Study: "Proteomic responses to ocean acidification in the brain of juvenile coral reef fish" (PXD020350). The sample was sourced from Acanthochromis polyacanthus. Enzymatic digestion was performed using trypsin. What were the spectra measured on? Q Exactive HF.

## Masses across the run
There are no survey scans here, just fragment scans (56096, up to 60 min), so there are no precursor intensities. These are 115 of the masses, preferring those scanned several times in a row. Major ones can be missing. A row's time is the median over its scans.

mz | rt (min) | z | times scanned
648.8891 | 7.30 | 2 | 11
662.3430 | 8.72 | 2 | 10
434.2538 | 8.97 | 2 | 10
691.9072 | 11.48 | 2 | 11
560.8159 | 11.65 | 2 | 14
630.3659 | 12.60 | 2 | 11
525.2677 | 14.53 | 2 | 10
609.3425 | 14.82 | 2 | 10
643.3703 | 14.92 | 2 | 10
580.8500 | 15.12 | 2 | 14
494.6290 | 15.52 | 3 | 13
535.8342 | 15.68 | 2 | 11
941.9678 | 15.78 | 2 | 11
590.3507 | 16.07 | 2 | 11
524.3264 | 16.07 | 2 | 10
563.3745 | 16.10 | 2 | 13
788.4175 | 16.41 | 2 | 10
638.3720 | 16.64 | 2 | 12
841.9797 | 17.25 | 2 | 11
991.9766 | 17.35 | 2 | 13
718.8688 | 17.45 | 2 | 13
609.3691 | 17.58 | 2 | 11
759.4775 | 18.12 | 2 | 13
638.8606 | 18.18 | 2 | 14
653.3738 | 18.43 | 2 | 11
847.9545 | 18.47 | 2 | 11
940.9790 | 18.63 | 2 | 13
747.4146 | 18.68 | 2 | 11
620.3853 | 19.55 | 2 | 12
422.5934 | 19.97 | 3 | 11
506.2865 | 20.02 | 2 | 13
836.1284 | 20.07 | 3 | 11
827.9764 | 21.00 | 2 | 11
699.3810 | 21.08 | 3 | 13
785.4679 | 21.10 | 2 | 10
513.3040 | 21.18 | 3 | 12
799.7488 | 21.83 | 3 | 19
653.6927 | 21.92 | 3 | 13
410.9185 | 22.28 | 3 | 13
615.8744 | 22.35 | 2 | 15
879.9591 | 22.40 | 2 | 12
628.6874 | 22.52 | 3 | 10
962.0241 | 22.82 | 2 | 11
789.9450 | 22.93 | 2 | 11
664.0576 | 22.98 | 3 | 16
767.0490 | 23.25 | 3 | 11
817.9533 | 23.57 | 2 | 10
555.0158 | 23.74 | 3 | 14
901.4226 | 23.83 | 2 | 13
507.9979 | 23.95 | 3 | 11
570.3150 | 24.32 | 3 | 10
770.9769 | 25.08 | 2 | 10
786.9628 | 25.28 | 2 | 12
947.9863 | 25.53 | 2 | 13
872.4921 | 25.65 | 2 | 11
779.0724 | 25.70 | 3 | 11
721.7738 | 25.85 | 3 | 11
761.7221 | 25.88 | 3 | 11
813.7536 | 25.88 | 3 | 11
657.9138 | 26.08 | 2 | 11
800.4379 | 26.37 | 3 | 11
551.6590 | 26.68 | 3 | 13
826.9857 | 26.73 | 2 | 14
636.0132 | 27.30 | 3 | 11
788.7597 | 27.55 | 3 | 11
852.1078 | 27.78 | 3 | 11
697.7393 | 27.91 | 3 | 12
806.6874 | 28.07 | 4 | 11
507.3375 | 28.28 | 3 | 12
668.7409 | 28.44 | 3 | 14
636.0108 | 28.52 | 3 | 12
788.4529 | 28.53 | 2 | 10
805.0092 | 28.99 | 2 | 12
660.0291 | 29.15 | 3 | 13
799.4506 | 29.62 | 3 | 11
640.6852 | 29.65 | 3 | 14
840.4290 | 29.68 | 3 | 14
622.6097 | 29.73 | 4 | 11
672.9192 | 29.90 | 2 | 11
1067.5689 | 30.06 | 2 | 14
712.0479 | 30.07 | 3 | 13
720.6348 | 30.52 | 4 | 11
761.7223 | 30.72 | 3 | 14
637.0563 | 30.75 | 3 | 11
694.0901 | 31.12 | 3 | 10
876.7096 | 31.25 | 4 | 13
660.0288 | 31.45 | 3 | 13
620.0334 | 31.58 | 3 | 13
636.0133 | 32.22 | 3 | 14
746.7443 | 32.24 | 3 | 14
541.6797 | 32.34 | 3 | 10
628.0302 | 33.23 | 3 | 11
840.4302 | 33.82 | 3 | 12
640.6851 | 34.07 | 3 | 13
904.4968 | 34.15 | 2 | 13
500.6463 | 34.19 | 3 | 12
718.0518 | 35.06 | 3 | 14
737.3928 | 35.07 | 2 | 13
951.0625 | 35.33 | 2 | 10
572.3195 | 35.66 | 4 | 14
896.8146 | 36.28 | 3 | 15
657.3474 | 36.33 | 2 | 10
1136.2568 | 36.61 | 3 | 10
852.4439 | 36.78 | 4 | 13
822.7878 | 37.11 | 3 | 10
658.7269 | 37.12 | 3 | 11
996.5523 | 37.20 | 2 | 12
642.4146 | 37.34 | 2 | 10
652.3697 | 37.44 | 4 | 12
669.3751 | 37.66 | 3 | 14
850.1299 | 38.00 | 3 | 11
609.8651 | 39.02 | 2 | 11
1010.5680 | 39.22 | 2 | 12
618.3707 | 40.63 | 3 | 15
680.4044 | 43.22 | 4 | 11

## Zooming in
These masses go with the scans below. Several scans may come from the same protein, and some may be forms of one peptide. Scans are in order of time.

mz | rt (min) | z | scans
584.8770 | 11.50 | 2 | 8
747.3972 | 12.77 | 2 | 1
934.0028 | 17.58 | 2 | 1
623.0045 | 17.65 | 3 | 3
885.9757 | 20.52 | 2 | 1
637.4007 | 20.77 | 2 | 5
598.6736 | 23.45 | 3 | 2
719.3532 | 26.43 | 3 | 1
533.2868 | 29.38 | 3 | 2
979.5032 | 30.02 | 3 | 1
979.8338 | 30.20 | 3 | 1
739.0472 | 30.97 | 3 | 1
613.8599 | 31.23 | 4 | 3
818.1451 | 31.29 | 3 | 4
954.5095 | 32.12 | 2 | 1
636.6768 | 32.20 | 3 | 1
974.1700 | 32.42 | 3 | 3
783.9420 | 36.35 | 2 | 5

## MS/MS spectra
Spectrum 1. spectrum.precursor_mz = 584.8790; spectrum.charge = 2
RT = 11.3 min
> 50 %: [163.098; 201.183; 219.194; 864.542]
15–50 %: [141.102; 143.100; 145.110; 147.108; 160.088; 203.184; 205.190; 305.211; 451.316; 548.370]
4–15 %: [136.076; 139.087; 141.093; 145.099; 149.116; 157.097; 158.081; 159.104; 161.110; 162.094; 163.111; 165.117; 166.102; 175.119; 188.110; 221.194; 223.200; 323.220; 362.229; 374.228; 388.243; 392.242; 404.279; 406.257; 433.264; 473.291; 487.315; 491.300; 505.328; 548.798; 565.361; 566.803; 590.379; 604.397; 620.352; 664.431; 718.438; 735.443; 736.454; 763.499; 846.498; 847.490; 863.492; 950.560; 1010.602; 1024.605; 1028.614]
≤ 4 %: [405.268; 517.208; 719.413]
Ranking: none found

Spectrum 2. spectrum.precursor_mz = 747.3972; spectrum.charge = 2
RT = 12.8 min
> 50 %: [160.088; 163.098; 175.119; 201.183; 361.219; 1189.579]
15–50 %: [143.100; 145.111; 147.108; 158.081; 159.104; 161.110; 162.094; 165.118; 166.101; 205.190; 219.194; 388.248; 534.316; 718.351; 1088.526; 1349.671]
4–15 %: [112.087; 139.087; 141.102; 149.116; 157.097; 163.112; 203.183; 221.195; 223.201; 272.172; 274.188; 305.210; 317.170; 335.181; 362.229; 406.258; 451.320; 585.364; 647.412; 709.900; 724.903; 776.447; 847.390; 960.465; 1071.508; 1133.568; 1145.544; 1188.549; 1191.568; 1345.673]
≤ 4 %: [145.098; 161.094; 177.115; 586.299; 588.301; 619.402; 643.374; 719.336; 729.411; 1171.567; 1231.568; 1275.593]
Ranking:
1. (itraq8)-TQLENQDSVR: confident, 99%
Protein: SRC kinase signaling inhibitor 1 (A0A3Q1FWZ6)
Annotation:
- imm R-NH3, 112.087
- y1, 175.119
- y2, 274.188
- tag ion, 305.210
- y3, 361.219
- b1, 406.258
- b2, 534.316
- y5-H2O, 586.299
- a3, 619.402
- b3, 647.412
- y6, 718.351
- b4, 776.447
- y7, 847.390
- y8, 960.465
- y9-NH3, 1071.508
- y9, 1088.526
- b7, 1133.568

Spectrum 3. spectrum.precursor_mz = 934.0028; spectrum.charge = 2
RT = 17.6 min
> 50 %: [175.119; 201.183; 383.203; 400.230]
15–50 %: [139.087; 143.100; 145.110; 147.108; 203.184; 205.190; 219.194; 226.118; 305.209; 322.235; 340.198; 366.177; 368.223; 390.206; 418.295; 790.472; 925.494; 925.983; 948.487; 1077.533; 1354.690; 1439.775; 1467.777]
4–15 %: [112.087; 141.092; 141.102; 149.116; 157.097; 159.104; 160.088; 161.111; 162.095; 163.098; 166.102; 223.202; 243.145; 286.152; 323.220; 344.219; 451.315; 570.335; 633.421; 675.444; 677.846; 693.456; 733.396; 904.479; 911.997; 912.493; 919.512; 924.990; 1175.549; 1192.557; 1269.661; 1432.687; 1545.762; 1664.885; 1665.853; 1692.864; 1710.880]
Ranking:
1. (itraq8)-LTRDETNYGIPQR: confident, 99%
Protein: Small ribosomal subunit protein RACK1 (A0A3Q1ETR9)
Annotation:
- imm R-NH3, 112.087
- y1, 175.119
- PQ internal, 226.118
- y2-NH3, 286.152
- tag ion, 305.209
- y3-NH3, 383.203
- y3, 400.230
- b1, 418.295
- y5, 570.335
- b3, 675.444
- b9(2+), 677.846
- y6, 733.396
- b4, 790.472
- b5, 919.512
- parent-H2O(2+), 924.990
- parent-NH3(2+), 925.494
- y8, 948.487
- y9, 1077.533
- y10, 1192.557
- b9, 1354.690
- y12-NH3, 1432.687
- a10, 1439.775
- b10, 1467.777

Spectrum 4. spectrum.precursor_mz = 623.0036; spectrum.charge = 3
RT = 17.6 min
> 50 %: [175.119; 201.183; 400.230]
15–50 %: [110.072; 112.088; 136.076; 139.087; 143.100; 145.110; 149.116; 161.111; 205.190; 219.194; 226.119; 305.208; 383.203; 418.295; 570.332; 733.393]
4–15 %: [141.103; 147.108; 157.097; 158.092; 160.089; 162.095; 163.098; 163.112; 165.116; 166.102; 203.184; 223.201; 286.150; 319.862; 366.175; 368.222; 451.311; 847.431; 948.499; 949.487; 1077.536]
The same neutral mass as scan 3, at another charge and at about the same time. Shared peaks include scan 3's b1, y1, y3, y5, y6, y8 and y9.
Ranking:
1. (itraq8)-LTRDETNYGIPQR: confident, 99%
Protein: Small ribosomal subunit protein RACK1 (A0A3Q1ETR9)
Annotation:
- imm R-NH3, 112.088
- imm Y, 136.076
- y1-NH3, 158.092
- y1, 175.119
- PQ internal, 226.119
- y2-NH3, 286.150
- y3-NH3, 383.203
- y3, 400.230
- b1, 418.295
- y5, 570.332
- y6, 733.393
- y7, 847.431
- y8, 948.499
- y9, 1077.536

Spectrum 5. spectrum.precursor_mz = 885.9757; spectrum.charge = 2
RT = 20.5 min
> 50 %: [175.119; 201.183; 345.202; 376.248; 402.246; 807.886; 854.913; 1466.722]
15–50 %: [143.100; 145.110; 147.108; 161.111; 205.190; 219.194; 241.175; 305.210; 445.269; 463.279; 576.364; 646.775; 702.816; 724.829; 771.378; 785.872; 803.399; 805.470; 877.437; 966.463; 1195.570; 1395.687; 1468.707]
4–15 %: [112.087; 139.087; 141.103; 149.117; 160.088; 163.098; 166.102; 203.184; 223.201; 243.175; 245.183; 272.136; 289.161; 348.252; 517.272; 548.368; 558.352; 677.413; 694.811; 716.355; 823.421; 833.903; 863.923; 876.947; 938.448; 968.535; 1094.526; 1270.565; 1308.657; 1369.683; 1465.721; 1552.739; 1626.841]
Ranking:
1. (itraq8)-ASLTQYSAQDINR: probable, 90%
Protein: SRC kinase signaling inhibitor 1 (A0A3Q1FWZ6)
Annotation:
- imm R-NH3, 112.087
- y1, 175.119
- y2-NH3, 272.136
- y2, 289.161
- tag ion, 305.210
- a1, 348.252
- b1, 376.248
- y3, 402.246
- b2-H2O, 445.269
- b2, 463.279
- y4, 517.272
- a3, 548.368
- b3-H2O, 558.352
- b3, 576.364
- b4, 677.413
- y7, 803.399
- b5, 805.470
- y8, 966.463
- b6, 968.535
- y9, 1094.526
- y10, 1195.570
- y11, 1308.657
- b10, 1369.683
- y12, 1395.687

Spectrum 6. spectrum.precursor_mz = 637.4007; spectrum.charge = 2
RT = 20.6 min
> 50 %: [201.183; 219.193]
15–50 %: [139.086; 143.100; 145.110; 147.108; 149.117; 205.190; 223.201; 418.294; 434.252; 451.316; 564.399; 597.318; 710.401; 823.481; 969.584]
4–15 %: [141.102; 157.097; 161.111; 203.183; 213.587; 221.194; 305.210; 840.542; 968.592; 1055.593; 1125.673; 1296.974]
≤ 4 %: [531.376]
Ranking: unassigned

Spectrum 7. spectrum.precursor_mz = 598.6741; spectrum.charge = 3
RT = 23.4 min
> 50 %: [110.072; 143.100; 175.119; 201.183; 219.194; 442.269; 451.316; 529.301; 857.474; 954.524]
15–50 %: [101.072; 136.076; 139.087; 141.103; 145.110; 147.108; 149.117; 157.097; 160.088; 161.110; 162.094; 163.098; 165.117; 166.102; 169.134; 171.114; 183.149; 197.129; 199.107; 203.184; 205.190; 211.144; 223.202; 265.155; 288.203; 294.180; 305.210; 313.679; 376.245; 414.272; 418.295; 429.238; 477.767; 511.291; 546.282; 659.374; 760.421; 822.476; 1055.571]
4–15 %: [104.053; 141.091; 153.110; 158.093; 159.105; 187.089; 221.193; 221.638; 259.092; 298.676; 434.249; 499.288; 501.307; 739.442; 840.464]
Ranking:
1. (itraq8)-HSPLTPPTLEELR: confident, 99%
Protein: Osteoclast-stimulating factor 1 (A0A3Q1GGC4)
Annotation:
- imm H, 110.072
- y1-NH3, 158.093
- TP-CO internal, 171.114
- y1, 175.119
- PL-CO internal, 183.149
- TP internal, 199.107
- PL internal, 211.144
- b1(2+), 221.638
- EE internal, 259.092
- b2(2+), 265.155
- y2, 288.203
- tag ion, 305.210
- b3(2+), 313.679
- a1, 414.272
- y7(2+), 429.238
- b1, 442.269
- y8(2+), 477.767
- a2, 501.307
- b2-H2O, 511.291
- b2, 529.301
- y4, 546.282
- y5, 659.374
- b4, 739.442
- y6, 760.421
- b5-H2O, 822.476
- y7, 857.474
- y8, 954.524
- y9, 1055.571

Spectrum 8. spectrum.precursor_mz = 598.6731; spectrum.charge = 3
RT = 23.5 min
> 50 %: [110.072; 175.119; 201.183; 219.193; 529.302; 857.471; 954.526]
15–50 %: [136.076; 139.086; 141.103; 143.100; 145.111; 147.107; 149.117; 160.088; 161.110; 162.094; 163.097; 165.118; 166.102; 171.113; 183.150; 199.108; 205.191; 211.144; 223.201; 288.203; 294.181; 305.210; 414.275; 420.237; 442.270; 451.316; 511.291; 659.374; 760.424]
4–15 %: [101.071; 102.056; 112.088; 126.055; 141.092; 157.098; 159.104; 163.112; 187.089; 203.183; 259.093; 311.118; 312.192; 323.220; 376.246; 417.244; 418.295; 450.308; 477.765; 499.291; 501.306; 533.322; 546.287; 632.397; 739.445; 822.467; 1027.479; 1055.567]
The same precursor as scan 7 and at about the same time. Shared peaks include scan 7's y2, y4, y5, y6, y7, y8, y8(2+) and y9.
Ranking:
1. (itraq8)-HSPLTPPTLEELR: confident, 99%
Protein: Osteoclast-stimulating factor 1 (A0A3Q1GGC4)
Annotation:
- imm E, 102.056
- imm H, 110.072
- imm R-NH3, 112.088
- TP-CO internal, 171.113
- y1, 175.119
- PL-CO internal, 183.150
- TP internal, 199.108
- PL internal, 211.144
- EE internal, 259.093
- y2, 288.203
- PLT-H2O internal, 294.181
- tag ion, 305.210
- PLT internal, 312.192
- a1, 414.275
- y3, 417.244
- y7-H2O(2+), 420.237
- b1, 442.270
- y8(2+), 477.765
- a2, 501.306
- b2-H2O, 511.291
- b2, 529.302
- y4, 546.287
- y5, 659.374
- b4, 739.445
- y6, 760.424
- b5-H2O, 822.467
- y7, 857.471
- y8, 954.526
- y9, 1055.567

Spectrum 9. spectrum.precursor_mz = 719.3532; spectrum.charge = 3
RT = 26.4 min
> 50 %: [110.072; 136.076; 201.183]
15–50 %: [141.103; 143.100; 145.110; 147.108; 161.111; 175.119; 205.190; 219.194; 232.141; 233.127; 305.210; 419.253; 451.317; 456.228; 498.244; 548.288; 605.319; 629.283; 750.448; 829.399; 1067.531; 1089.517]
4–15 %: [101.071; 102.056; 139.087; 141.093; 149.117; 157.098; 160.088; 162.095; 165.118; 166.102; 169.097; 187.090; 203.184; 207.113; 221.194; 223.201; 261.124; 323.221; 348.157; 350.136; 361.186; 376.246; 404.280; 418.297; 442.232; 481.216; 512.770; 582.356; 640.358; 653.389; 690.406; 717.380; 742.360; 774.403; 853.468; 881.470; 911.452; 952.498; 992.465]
Ranking:
1. (itraq8)-NEGLYADPYSLMHEGR: confident, 99%
Protein: SRC kinase signaling inhibitor 1 (A0A3Q1FWZ6)
Annotation:
- imm E, 102.056
- imm H, 110.072
- imm Y, 136.076
- y1, 175.119
- y2, 232.141
- PY-CO internal, 233.127
- PY internal, 261.124
- tag ion, 305.210
- PYS internal, 348.157
- YAD internal, 350.136
- y3, 361.186
- b1, 419.253
- y4-NH3, 481.216
- y4, 498.244
- b3, 605.319
- y5, 629.283
- y6, 742.360
- y7, 829.399
- a5, 853.468
- b5, 881.470
- b6, 952.498
- y8, 992.465
- b7, 1067.531
- y9, 1089.517

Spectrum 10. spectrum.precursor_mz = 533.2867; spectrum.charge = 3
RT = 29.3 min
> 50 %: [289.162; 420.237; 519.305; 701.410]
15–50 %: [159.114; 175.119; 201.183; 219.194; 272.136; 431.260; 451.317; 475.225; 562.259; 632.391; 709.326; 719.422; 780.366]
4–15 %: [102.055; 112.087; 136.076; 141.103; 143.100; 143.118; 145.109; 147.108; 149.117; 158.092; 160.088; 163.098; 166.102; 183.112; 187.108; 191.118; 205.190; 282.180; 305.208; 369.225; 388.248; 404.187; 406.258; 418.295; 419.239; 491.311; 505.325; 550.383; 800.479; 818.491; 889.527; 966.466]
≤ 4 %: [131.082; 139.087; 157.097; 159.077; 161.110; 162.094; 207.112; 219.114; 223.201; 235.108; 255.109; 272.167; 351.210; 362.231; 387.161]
Ranking:
1. (itraq8)-DVLSVAFSADNR: confident, 99%
Protein: Small ribosomal subunit protein RACK1 (A0A3Q1ETR9)
Annotation:
- imm R-NH3, 112.087
- SA-CO internal, 131.082
- y1-NH3, 158.092
- SA internal, 159.077
- SV-CO internal, 159.114
- y1, 175.119
- SV internal, 187.108
- AF-CO internal, 191.118
- FS-CO internal, 207.112
- AF internal, 219.114
- FS internal, 235.108
- y2-NH3, 272.136
- y2, 289.162
- y3-NH3, 387.161
- y3, 404.187
- b1, 420.237
- y4, 475.225
- a2, 491.311
- b2, 519.305
- y5, 562.259
- b3, 632.391
- b4-H2O, 701.410
- y6, 709.326
- b4, 719.422
- y7, 780.366
- b5-H2O, 800.479
- b5, 818.491
- b6, 889.527
- y9, 966.466

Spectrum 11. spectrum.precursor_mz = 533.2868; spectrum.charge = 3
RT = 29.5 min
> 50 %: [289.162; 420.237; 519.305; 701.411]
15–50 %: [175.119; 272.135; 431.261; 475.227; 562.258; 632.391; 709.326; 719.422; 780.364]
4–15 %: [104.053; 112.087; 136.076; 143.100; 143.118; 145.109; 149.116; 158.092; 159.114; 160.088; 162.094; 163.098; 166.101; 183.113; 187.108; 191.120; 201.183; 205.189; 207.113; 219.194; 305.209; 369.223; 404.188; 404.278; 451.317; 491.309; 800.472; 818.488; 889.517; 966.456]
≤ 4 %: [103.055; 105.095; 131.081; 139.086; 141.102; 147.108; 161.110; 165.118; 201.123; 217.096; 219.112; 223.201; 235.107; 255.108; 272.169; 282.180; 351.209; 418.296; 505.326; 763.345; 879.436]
The same precursor as scan 10 and at about the same time. The peaks in common include scan 10's y1, y2, y3, y4, y5, y6, y7 and y9.
Ranking:
1. (itraq8)-DVLSVAFSADNR: confident, 99%
Protein: Small ribosomal subunit protein RACK1 (A0A3Q1ETR9)
Annotation:
- imm R-NH3, 112.087
- y1-NH3, 158.092
- SV-CO internal, 159.114
- y1, 175.119
- LS-H2O internal, 183.113
- SV internal, 187.108
- AF-CO internal, 191.120
- LS internal, 201.123
- FS-CO internal, 207.113
- FS-H2O internal, 217.096
- AF internal, 219.112
- FS internal, 235.107
- y2-NH3, 272.135
- y2, 289.162
- y3, 404.188
- b1, 420.237
- y4, 475.227
- a2, 491.309
- b2, 519.305
- y5, 562.258
- b3, 632.391
- b4-H2O, 701.411
- y6, 709.326
- b4, 719.422
- y7-NH3, 763.345
- y7, 780.364
- b5-H2O, 800.472
- b5, 818.488
- y8, 879.436
- b6, 889.517
- y9, 966.456

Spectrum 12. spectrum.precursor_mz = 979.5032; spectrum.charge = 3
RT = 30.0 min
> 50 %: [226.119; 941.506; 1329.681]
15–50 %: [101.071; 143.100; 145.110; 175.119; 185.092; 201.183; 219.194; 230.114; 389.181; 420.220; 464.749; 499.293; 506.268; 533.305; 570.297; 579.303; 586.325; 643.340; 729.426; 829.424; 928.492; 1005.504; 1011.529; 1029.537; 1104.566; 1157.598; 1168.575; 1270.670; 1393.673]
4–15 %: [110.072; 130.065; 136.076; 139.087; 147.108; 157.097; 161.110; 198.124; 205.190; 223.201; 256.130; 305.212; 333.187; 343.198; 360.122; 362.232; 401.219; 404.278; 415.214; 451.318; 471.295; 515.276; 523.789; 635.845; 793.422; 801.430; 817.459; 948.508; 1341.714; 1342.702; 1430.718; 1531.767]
Ranking:
1. (itraq8)-GHSGWVTQIATTPQYPDM(ox)ILSASR: confident, 99%
Protein: Small ribosomal subunit protein RACK1 (A0A3Q1ETR9)
Annotation:
- imm Q, 101.071
- imm H, 110.072
- imm Y, 136.076
- y1, 175.119
- PQ-CO internal, 198.124
- PQ internal, 226.119
- TQ internal, 230.114
- tag ion, 305.212
- y3, 333.187
- TQI internal, 343.198
- PDM(ox) internal, 360.122
- b1, 362.232
- PQY internal, 389.181
- b5(2+), 415.214
- y4, 420.220
- b6(2+), 464.749
- a2, 471.295
- b2, 499.293
- b7-H2O(2+), 506.268
- b7(2+), 515.276
- y5, 533.305
- b8-H2O(2+), 570.297
- b8(2+), 579.303
- b3, 586.325
- b9(2+), 635.845
- b4, 643.340
- y7-CH4SO, 729.426
- y7, 793.422
- a5, 801.430
- b5, 829.424
- b6, 928.492
- y9-CH4SO, 941.506
- y9, 1005.504
- b7-H2O, 1011.529
- b7, 1029.537
- y10-CH4SO, 1104.566
- b8, 1157.598
- y10, 1168.575
- b9, 1270.670
- b22-NH3(2+), 1329.681
- b10, 1341.714
- y12, 1393.673
- y13-CH4SO, 1430.718
- y14-CH4SO, 1531.767

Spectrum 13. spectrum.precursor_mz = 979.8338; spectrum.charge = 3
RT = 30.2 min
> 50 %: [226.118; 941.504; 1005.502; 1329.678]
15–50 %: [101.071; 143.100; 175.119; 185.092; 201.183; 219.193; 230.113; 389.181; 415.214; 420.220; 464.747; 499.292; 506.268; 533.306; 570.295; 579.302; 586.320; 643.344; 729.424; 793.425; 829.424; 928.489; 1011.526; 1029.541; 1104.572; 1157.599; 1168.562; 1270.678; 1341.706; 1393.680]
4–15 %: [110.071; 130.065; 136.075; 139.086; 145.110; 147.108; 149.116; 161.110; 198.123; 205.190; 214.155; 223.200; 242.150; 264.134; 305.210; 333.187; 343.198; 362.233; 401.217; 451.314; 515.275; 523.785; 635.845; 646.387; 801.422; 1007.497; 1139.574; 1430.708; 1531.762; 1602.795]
Ranking:
1. (itraq8)-GHSGWVTQIATTPQYPDM(ox)ILSASR with an M+1 precursor: confident, 99%
Protein: Small ribosomal subunit protein RACK1 (A0A3Q1ETR9)
Annotation:
- imm Q, 101.071
- imm H, 110.071
- imm Y, 136.075
- y1, 175.119
- PQ-CO internal, 198.123
- QI-CO internal, 214.155
- PQ internal, 226.118
- TQ internal, 230.113
- QI internal, 242.150
- tag ion, 305.210
- y3, 333.187
- TQI internal, 343.198
- b1, 362.233
- PQY internal, 389.181
- b5(2+), 415.214
- y4, 420.220
- b6(2+), 464.747
- b2, 499.292
- b7-H2O(2+), 506.268
- b7(2+), 515.275
- y5, 533.306
- b8-H2O(2+), 570.295
- b8(2+), 579.302
- b3, 586.320
- b9(2+), 635.845
- b4, 643.344
- y6, 646.387
- y7-CH4SO, 729.424
- y7, 793.425
- b5, 829.424
- b6, 928.489
- y9-CH4SO, 941.504
- y9, 1005.502
- b7-H2O, 1011.526
- b7, 1029.541
- y10-CH4SO, 1104.572
- b8-H2O, 1139.574
- b8, 1157.599
- y10, 1168.562
- b9, 1270.678
- b22-NH3(2+), 1329.678
- b10, 1341.706
- y12, 1393.680
- y14-CH4SO, 1531.762

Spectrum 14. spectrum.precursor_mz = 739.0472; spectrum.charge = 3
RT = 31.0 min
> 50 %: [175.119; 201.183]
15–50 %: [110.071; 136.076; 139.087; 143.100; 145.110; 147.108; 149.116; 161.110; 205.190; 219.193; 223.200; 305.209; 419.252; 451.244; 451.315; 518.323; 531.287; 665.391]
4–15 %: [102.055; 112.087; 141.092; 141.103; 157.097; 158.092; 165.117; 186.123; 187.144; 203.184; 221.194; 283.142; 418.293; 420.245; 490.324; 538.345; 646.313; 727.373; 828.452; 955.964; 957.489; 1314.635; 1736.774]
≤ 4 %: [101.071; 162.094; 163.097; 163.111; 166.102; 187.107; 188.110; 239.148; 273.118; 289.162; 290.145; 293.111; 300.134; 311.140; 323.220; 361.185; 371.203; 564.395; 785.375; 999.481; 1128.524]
Ranking:
1. (itraq8)-NVFYELEDVRDIQDR: confident, 99%
Protein: SRC kinase signaling inhibitor 1 (A0A3Q1FWZ6)
Annotation:
- imm Q, 101.071
- imm E, 102.055
- imm R-NH3, 112.087
- imm Y, 136.076
- y1-NH3, 158.092
- y1, 175.119
- y2-NH3, 273.118
- y2, 290.145
- tag ion, 305.209
- DVR internal, 371.203
- b1, 419.252
- y7(2+), 451.244
- a2, 490.324
- b2, 518.323
- y4, 531.287
- y5, 646.313
- b3, 665.391
- b4, 828.452
- b5, 957.489
- y8-NH3, 999.481
- y9-NH3, 1128.524
- b8, 1314.635

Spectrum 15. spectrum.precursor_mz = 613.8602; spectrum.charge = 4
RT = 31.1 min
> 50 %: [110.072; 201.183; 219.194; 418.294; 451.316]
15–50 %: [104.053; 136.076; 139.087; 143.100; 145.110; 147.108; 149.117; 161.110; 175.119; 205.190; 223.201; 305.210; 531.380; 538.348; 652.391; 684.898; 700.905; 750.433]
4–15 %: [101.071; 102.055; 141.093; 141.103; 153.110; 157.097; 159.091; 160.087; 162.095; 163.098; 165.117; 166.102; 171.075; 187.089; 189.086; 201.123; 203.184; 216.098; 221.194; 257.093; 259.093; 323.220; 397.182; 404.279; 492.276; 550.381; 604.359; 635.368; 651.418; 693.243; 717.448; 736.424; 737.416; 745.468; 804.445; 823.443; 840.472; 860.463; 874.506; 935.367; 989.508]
Ranking:
1. (itraq8)-IIVDELRQEVISTNSK(itraq8): confident, 99%
Protein: Small ribosomal subunit protein RACK1 (A0A3Q1ETR9)
Annotation:
- imm Q, 101.071
- imm E, 102.055
- tag ion, 305.210
- b1, 418.294
- y1, 451.316
- b2, 531.380
- y2, 538.348
- y3-NH3, 635.368
- y3, 652.391
- b9(2+), 700.905
- b4, 745.468
- b10(2+), 750.433
- y5-NH3, 823.443
- y5, 840.472
- b5, 874.506

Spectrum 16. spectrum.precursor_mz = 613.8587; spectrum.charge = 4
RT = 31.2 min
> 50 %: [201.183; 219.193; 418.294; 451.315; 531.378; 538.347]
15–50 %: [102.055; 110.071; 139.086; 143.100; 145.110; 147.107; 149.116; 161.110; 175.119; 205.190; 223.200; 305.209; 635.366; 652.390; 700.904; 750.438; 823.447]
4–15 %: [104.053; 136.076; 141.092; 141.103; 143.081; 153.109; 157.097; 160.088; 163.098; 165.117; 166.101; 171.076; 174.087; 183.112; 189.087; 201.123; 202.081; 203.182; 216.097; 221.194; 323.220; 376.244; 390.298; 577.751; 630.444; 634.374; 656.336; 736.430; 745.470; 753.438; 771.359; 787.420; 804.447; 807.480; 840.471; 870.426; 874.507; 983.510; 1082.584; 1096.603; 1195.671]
The same precursor as scan 15 and at about the same time. Shared peaks include that scan's b4, b5, b9(2+), b10(2+), y1, y2, y3 and y5.
Ranking:
1. (itraq8)-IIVDELRQEVISTNSK(itraq8): confident, 99%
Protein: Small ribosomal subunit protein RACK1 (A0A3Q1ETR9)
Annotation:
- imm E, 102.055
- tag ion, 305.209
- a1, 390.298
- b1, 418.294
- y1, 451.315
- b2, 531.378
- y2, 538.347
- b3, 630.444
- y3-H2O, 634.374
- y3-NH3, 635.366
- y3, 652.390
- b9(2+), 700.904
- b4, 745.470
- b10(2+), 750.438
- y4, 753.438
- y5-NH3, 823.447
- y5, 840.471
- b5, 874.507

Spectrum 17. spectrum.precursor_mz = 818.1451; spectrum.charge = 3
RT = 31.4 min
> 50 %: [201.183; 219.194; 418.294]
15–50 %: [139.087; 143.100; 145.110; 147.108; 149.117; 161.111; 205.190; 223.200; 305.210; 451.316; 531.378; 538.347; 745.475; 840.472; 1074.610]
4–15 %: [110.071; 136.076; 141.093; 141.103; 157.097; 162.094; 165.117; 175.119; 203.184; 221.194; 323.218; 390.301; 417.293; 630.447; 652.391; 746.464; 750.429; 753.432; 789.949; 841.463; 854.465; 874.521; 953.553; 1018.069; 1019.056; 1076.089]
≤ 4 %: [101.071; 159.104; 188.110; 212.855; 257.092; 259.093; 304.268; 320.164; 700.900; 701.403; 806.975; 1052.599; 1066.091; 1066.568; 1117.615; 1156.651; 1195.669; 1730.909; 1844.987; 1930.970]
Same neutral mass as scan 15, in a different charge state and at about the same time. The peaks in common include that scan's b4, b5, b9(2+), b10(2+), y1, y2, y3 and y5.
Ranking:
1. (itraq8)-IIVDELRQEVISTNSK(itraq8): confident, 99%
Protein: Small ribosomal subunit protein RACK1 (A0A3Q1ETR9)
Annotation:
- imm Q, 101.071
- tag ion, 305.210
- a1, 390.301
- b1, 418.294
- y1, 451.316
- b2, 531.378
- y2, 538.347
- b3, 630.447
- y3, 652.391
- b9(2+), 700.900
- b9(2+)+i, 701.403
- b4, 745.475
- b10(2+), 750.429
- y4, 753.432
- y11(2+), 789.949
- b11(2+), 806.975
- y5, 840.472
- y12(2+), 854.465
- b5, 874.521
- y6, 953.553
- y15(2+), 1018.069
- y7, 1052.599

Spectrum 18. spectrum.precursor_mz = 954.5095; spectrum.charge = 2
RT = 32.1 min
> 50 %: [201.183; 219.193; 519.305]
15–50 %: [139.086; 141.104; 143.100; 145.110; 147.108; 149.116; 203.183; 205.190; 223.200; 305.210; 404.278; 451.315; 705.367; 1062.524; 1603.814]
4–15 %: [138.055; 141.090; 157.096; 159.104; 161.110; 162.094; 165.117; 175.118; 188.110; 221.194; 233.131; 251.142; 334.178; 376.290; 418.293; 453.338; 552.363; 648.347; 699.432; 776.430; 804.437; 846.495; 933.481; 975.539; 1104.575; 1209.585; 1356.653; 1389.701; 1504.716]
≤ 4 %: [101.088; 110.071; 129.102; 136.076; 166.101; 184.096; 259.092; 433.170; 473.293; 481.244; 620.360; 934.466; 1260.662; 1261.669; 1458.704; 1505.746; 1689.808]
Ranking:
1. (itraq8)-VDEGVEEFFTK(itraq8): confident, 99%
Protein: Capping protein regulator and myosin 1 linker 2 (A0A3Q1FPG9)
Annotation:
- tag ion, 305.210
- b1, 404.278
- y1, 451.315
- b2, 519.305
- y2, 552.363
- a3, 620.360
- b3, 648.347
- y3, 699.432
- b4, 705.367
- b5, 804.437
- y4, 846.495
- b6, 933.481
- y5, 975.539
- b7, 1062.524
- y6, 1104.575
- b8, 1209.585
- y8, 1260.662
- b9, 1356.653
- y9, 1389.701

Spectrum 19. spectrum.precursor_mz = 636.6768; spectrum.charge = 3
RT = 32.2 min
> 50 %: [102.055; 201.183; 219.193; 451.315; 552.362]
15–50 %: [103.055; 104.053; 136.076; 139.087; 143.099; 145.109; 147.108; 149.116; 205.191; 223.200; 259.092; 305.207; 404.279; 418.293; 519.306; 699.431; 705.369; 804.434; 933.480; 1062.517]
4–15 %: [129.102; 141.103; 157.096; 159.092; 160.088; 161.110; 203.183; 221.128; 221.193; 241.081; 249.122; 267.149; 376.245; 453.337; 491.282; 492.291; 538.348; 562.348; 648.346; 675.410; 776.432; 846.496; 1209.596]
Same neutral mass as scan 18, at another charge and at about the same time. Recurring here: scan 18's b5, b6, b7, b8, y1, y2, y3 and y4.
Ranking:
1. (itraq8)-VDEGVEEFFTK(itraq8): confident, 99%
Protein: Capping protein regulator and myosin 1 linker 2 (A0A3Q1FPG9)
Annotation:
- imm E, 102.055
- b1, 404.279
- y1, 451.315
- b2, 519.306
- y2, 552.362
- b3, 648.346
- y3, 699.431
- b4, 705.369
- b5, 804.434
- y4, 846.496
- b6, 933.480
- b7, 1062.517
- b8, 1209.596

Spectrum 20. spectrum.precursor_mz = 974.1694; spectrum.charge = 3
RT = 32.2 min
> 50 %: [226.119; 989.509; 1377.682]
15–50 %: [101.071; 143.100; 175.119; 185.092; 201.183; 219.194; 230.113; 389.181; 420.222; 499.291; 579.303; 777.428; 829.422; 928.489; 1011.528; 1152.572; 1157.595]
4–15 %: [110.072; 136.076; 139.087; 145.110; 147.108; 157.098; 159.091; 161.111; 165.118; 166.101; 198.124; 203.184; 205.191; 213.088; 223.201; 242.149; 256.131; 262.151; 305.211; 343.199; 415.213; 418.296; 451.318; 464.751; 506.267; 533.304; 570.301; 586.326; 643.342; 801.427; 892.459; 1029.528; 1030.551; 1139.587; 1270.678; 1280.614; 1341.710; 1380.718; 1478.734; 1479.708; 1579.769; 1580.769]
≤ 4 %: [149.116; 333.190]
Against scan 12, this peptide measures about 16.00 Da lighter. Recurring here: scan 12's b8, b8(2+), b9, b10, y1, y3, y4 and y5. Moved by the same mass: scan 12's y7 to 777.428, y9 to 989.509, y10 to 1152.572, y12 to 1377.682.
Ranking:
1. (itraq8)-GHSGWVTQIATTPQYPDMILSASR: confident, 99%
Protein: Small ribosomal subunit protein RACK1 (A0A3Q1ETR9)
Annotation:
- imm Q, 101.071
- imm H, 110.072
- imm Y, 136.076
- imm W, 159.091
- y1, 175.119
- PD-CO internal, 185.092
- PQ-CO internal, 198.124
- PD internal, 213.088
- PQ internal, 226.119
- TQ internal, 230.113
- QI internal, 242.149
- y2, 262.151
- tag ion, 305.211
- y3, 333.190
- TQI internal, 343.199
- PQY internal, 389.181
- b5(2+), 415.213
- y4, 420.222
- b6(2+), 464.751
- b2, 499.291
- b7-H2O(2+), 506.267
- y5, 533.304
- b8-H2O(2+), 570.301
- b8(2+), 579.303
- b3, 586.326
- b4, 643.342
- y7, 777.428
- a5, 801.427
- b5, 829.422
- y8, 892.459
- b6, 928.489
- y9, 989.509
- b7-H2O, 1011.528
- b7, 1029.528
- y20(2+), 1139.587
- y10, 1152.572
- b8, 1157.595
- b9, 1270.678
- y11, 1280.614
- b10, 1341.710
- y12, 1377.682
- y13, 1478.734
- y14, 1579.769
- y14+i, 1580.769

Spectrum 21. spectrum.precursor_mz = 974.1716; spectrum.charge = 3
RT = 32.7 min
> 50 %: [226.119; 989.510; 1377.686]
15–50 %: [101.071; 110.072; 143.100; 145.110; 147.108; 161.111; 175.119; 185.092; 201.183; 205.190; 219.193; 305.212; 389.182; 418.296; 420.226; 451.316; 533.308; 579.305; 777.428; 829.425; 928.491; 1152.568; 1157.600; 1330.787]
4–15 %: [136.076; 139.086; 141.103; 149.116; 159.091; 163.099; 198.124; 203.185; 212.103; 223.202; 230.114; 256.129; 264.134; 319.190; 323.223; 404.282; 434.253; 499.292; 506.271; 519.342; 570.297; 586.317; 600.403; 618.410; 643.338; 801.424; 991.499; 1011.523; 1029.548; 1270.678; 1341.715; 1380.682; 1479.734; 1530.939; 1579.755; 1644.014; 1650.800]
The same precursor as scan 20 and at about the same time. The peaks in common include that scan's y1, y4, y5, y7, y9, y10, y12 and y14.
Ranking:
1. (itraq8)-GHSGWVTQIATTPQYPDMILSASR: confident, 99%
Protein: Small ribosomal subunit protein RACK1 (A0A3Q1ETR9)
Annotation:
- imm Q, 101.071
- imm H, 110.072
- imm Y, 136.076
- imm W, 159.091
- y1, 175.119
- PQ-CO internal, 198.124
- TQ-H2O internal, 212.103
- PQ internal, 226.119
- TQ internal, 230.114
- tag ion, 305.212
- PQY internal, 389.182
- y4, 420.226
- b2, 499.292
- b7-H2O(2+), 506.271
- y5, 533.308
- b8-H2O(2+), 570.297
- b8(2+), 579.305
- b3, 586.317
- b4, 643.338
- y7, 777.428
- b5, 829.425
- b6, 928.491
- y9, 989.510
- b7-H2O, 1011.523
- b7, 1029.548
- y10, 1152.568
- b8, 1157.600
- b9, 1270.678
- b10, 1341.715
- y12, 1377.686
- y14, 1579.755
- y15, 1650.800

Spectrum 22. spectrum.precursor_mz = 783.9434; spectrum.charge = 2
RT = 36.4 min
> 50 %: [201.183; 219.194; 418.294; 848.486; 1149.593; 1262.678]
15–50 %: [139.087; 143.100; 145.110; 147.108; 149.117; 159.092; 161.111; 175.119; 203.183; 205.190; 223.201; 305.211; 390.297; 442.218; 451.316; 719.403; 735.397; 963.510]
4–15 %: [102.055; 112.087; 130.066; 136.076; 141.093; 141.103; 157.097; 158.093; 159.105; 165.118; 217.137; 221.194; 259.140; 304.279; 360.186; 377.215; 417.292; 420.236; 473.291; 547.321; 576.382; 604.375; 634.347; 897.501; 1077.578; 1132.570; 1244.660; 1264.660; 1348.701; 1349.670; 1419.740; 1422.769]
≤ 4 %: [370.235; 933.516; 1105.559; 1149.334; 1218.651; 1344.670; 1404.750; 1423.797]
Ranking:
1. (itraq8)-LWDLTSGLTTR: confident, 99%
Protein: Small ribosomal subunit protein RACK1 (A0A3Q1ETR9)
Annotation:
- imm R-NH3, 112.087
- y1-NH3, 158.093
- imm W, 159.092
- y1, 175.119
- y2-NH3, 259.140
- tag ion, 305.211
- y3-NH3, 360.186
- y3, 377.215
- a1, 390.297
- b1, 418.294
- y5, 547.321
- a2, 576.382
- b2, 604.375
- y6, 634.347
- b3, 719.403
- y7, 735.397
- y8, 848.486
- y9, 963.510
- b7, 1077.578
- y10-NH3, 1132.570
- y10, 1149.593

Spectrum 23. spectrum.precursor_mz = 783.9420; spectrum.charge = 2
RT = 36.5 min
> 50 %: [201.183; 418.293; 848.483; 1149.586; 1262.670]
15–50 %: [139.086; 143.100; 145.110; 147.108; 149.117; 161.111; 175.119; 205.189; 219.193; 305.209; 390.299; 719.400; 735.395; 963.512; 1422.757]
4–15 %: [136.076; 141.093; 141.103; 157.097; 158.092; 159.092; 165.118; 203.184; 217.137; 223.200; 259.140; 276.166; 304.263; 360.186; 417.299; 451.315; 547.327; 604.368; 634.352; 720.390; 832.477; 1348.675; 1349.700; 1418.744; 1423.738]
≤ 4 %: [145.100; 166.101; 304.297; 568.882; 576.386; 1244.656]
The same precursor as scan 22 and at about the same time. Shared peaks include scan 22's b3, y1, y5, y6, y7, y8, y9 and y10.
Ranking:
1. (itraq8)-LWDLTSGLTTR: confident, 99%
Protein: Small ribosomal subunit protein RACK1 (A0A3Q1ETR9)
Annotation:
- y1-NH3, 158.092
- imm W, 159.092
- y1, 175.119
- y2-NH3, 259.140
- y2, 276.166
- y3-NH3, 360.186
- a1, 390.299
- b1, 418.293
- y5, 547.327
- a2, 576.386
- b2, 604.368
- y6, 634.352
- b3, 719.400
- y7, 735.395
- b4, 832.477
- y8, 848.483
- y9, 963.512
- y10, 1149.586

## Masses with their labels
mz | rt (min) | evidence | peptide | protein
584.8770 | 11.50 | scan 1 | unknown | -
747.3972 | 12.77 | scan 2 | (itraq8)-TQLENQDSVR | SRC kinase signaling inhibitor 1 (A0A3Q1FWZ6)
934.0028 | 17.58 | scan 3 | (itraq8)-LTRDETNYGIPQR | Small ribosomal subunit protein RACK1 (A0A3Q1ETR9)
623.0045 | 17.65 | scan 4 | (itraq8)-LTRDETNYGIPQR | Small ribosomal subunit protein RACK1 (A0A3Q1ETR9)
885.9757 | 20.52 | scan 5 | (itraq8)-ASLTQYSAQDINR | SRC kinase signaling inhibitor 1 (A0A3Q1FWZ6)
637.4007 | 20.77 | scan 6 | unknown | -
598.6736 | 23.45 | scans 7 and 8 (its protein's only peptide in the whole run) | (itraq8)-HSPLTPPTLEELR | Osteoclast-stimulating factor 1 (A0A3Q1GGC4) (rests on one peptide)
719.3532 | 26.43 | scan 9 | (itraq8)-NEGLYADPYSLMHEGR | SRC kinase signaling inhibitor 1 (A0A3Q1FWZ6)
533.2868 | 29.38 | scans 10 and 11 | (itraq8)-DVLSVAFSADNR | Small ribosomal subunit protein RACK1 (A0A3Q1ETR9)
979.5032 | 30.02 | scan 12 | (itraq8)-GHSGWVTQIATTPQYPDM(ox)ILSASR | Small ribosomal subunit protein RACK1 (A0A3Q1ETR9)
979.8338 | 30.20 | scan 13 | (itraq8)-GHSGWVTQIATTPQYPDM(ox)ILSASR with an M+1 precursor | Small ribosomal subunit protein RACK1 (A0A3Q1ETR9)
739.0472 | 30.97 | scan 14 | (itraq8)-NVFYELEDVRDIQDR | SRC kinase signaling inhibitor 1 (A0A3Q1FWZ6)
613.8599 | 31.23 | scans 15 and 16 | (itraq8)-IIVDELRQEVISTNSK(itraq8) | Small ribosomal subunit protein RACK1 (A0A3Q1ETR9)
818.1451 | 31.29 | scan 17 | (itraq8)-IIVDELRQEVISTNSK(itraq8) | Small ribosomal subunit protein RACK1 (A0A3Q1ETR9)
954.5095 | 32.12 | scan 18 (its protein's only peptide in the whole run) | (itraq8)-VDEGVEEFFTK(itraq8) | Capping protein regulator and myosin 1 linker 2 (A0A3Q1FPG9) (rests on one peptide)
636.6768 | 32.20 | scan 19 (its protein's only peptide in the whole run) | (itraq8)-VDEGVEEFFTK(itraq8) | Capping protein regulator and myosin 1 linker 2 (A0A3Q1FPG9) (rests on one peptide)
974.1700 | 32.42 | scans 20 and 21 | (itraq8)-GHSGWVTQIATTPQYPDMILSASR | Small ribosomal subunit protein RACK1 (A0A3Q1ETR9)
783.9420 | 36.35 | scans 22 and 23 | (itraq8)-LWDLTSGLTTR | Small ribosomal subunit protein RACK1 (A0A3Q1ETR9)

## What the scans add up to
- Scans 2, 5, 9 and 14: 4 peptides of SRC kinase signaling inhibitor 1 (A0A3Q1FWZ6). These scans cover residues 278-292, 420-435, 729-738 and 995-1007 of its 1560 residues.
- Scans 3, 4, 10, 11, 12, 13, 15, 16, 17, 20, 21, 22 and 23: 5 peptides of Small ribosomal subunit protein RACK1 (A0A3Q1ETR9). These scans cover residues 13-36, 45-57, 89-99, 107-118 and 265-280 of its 317 residues.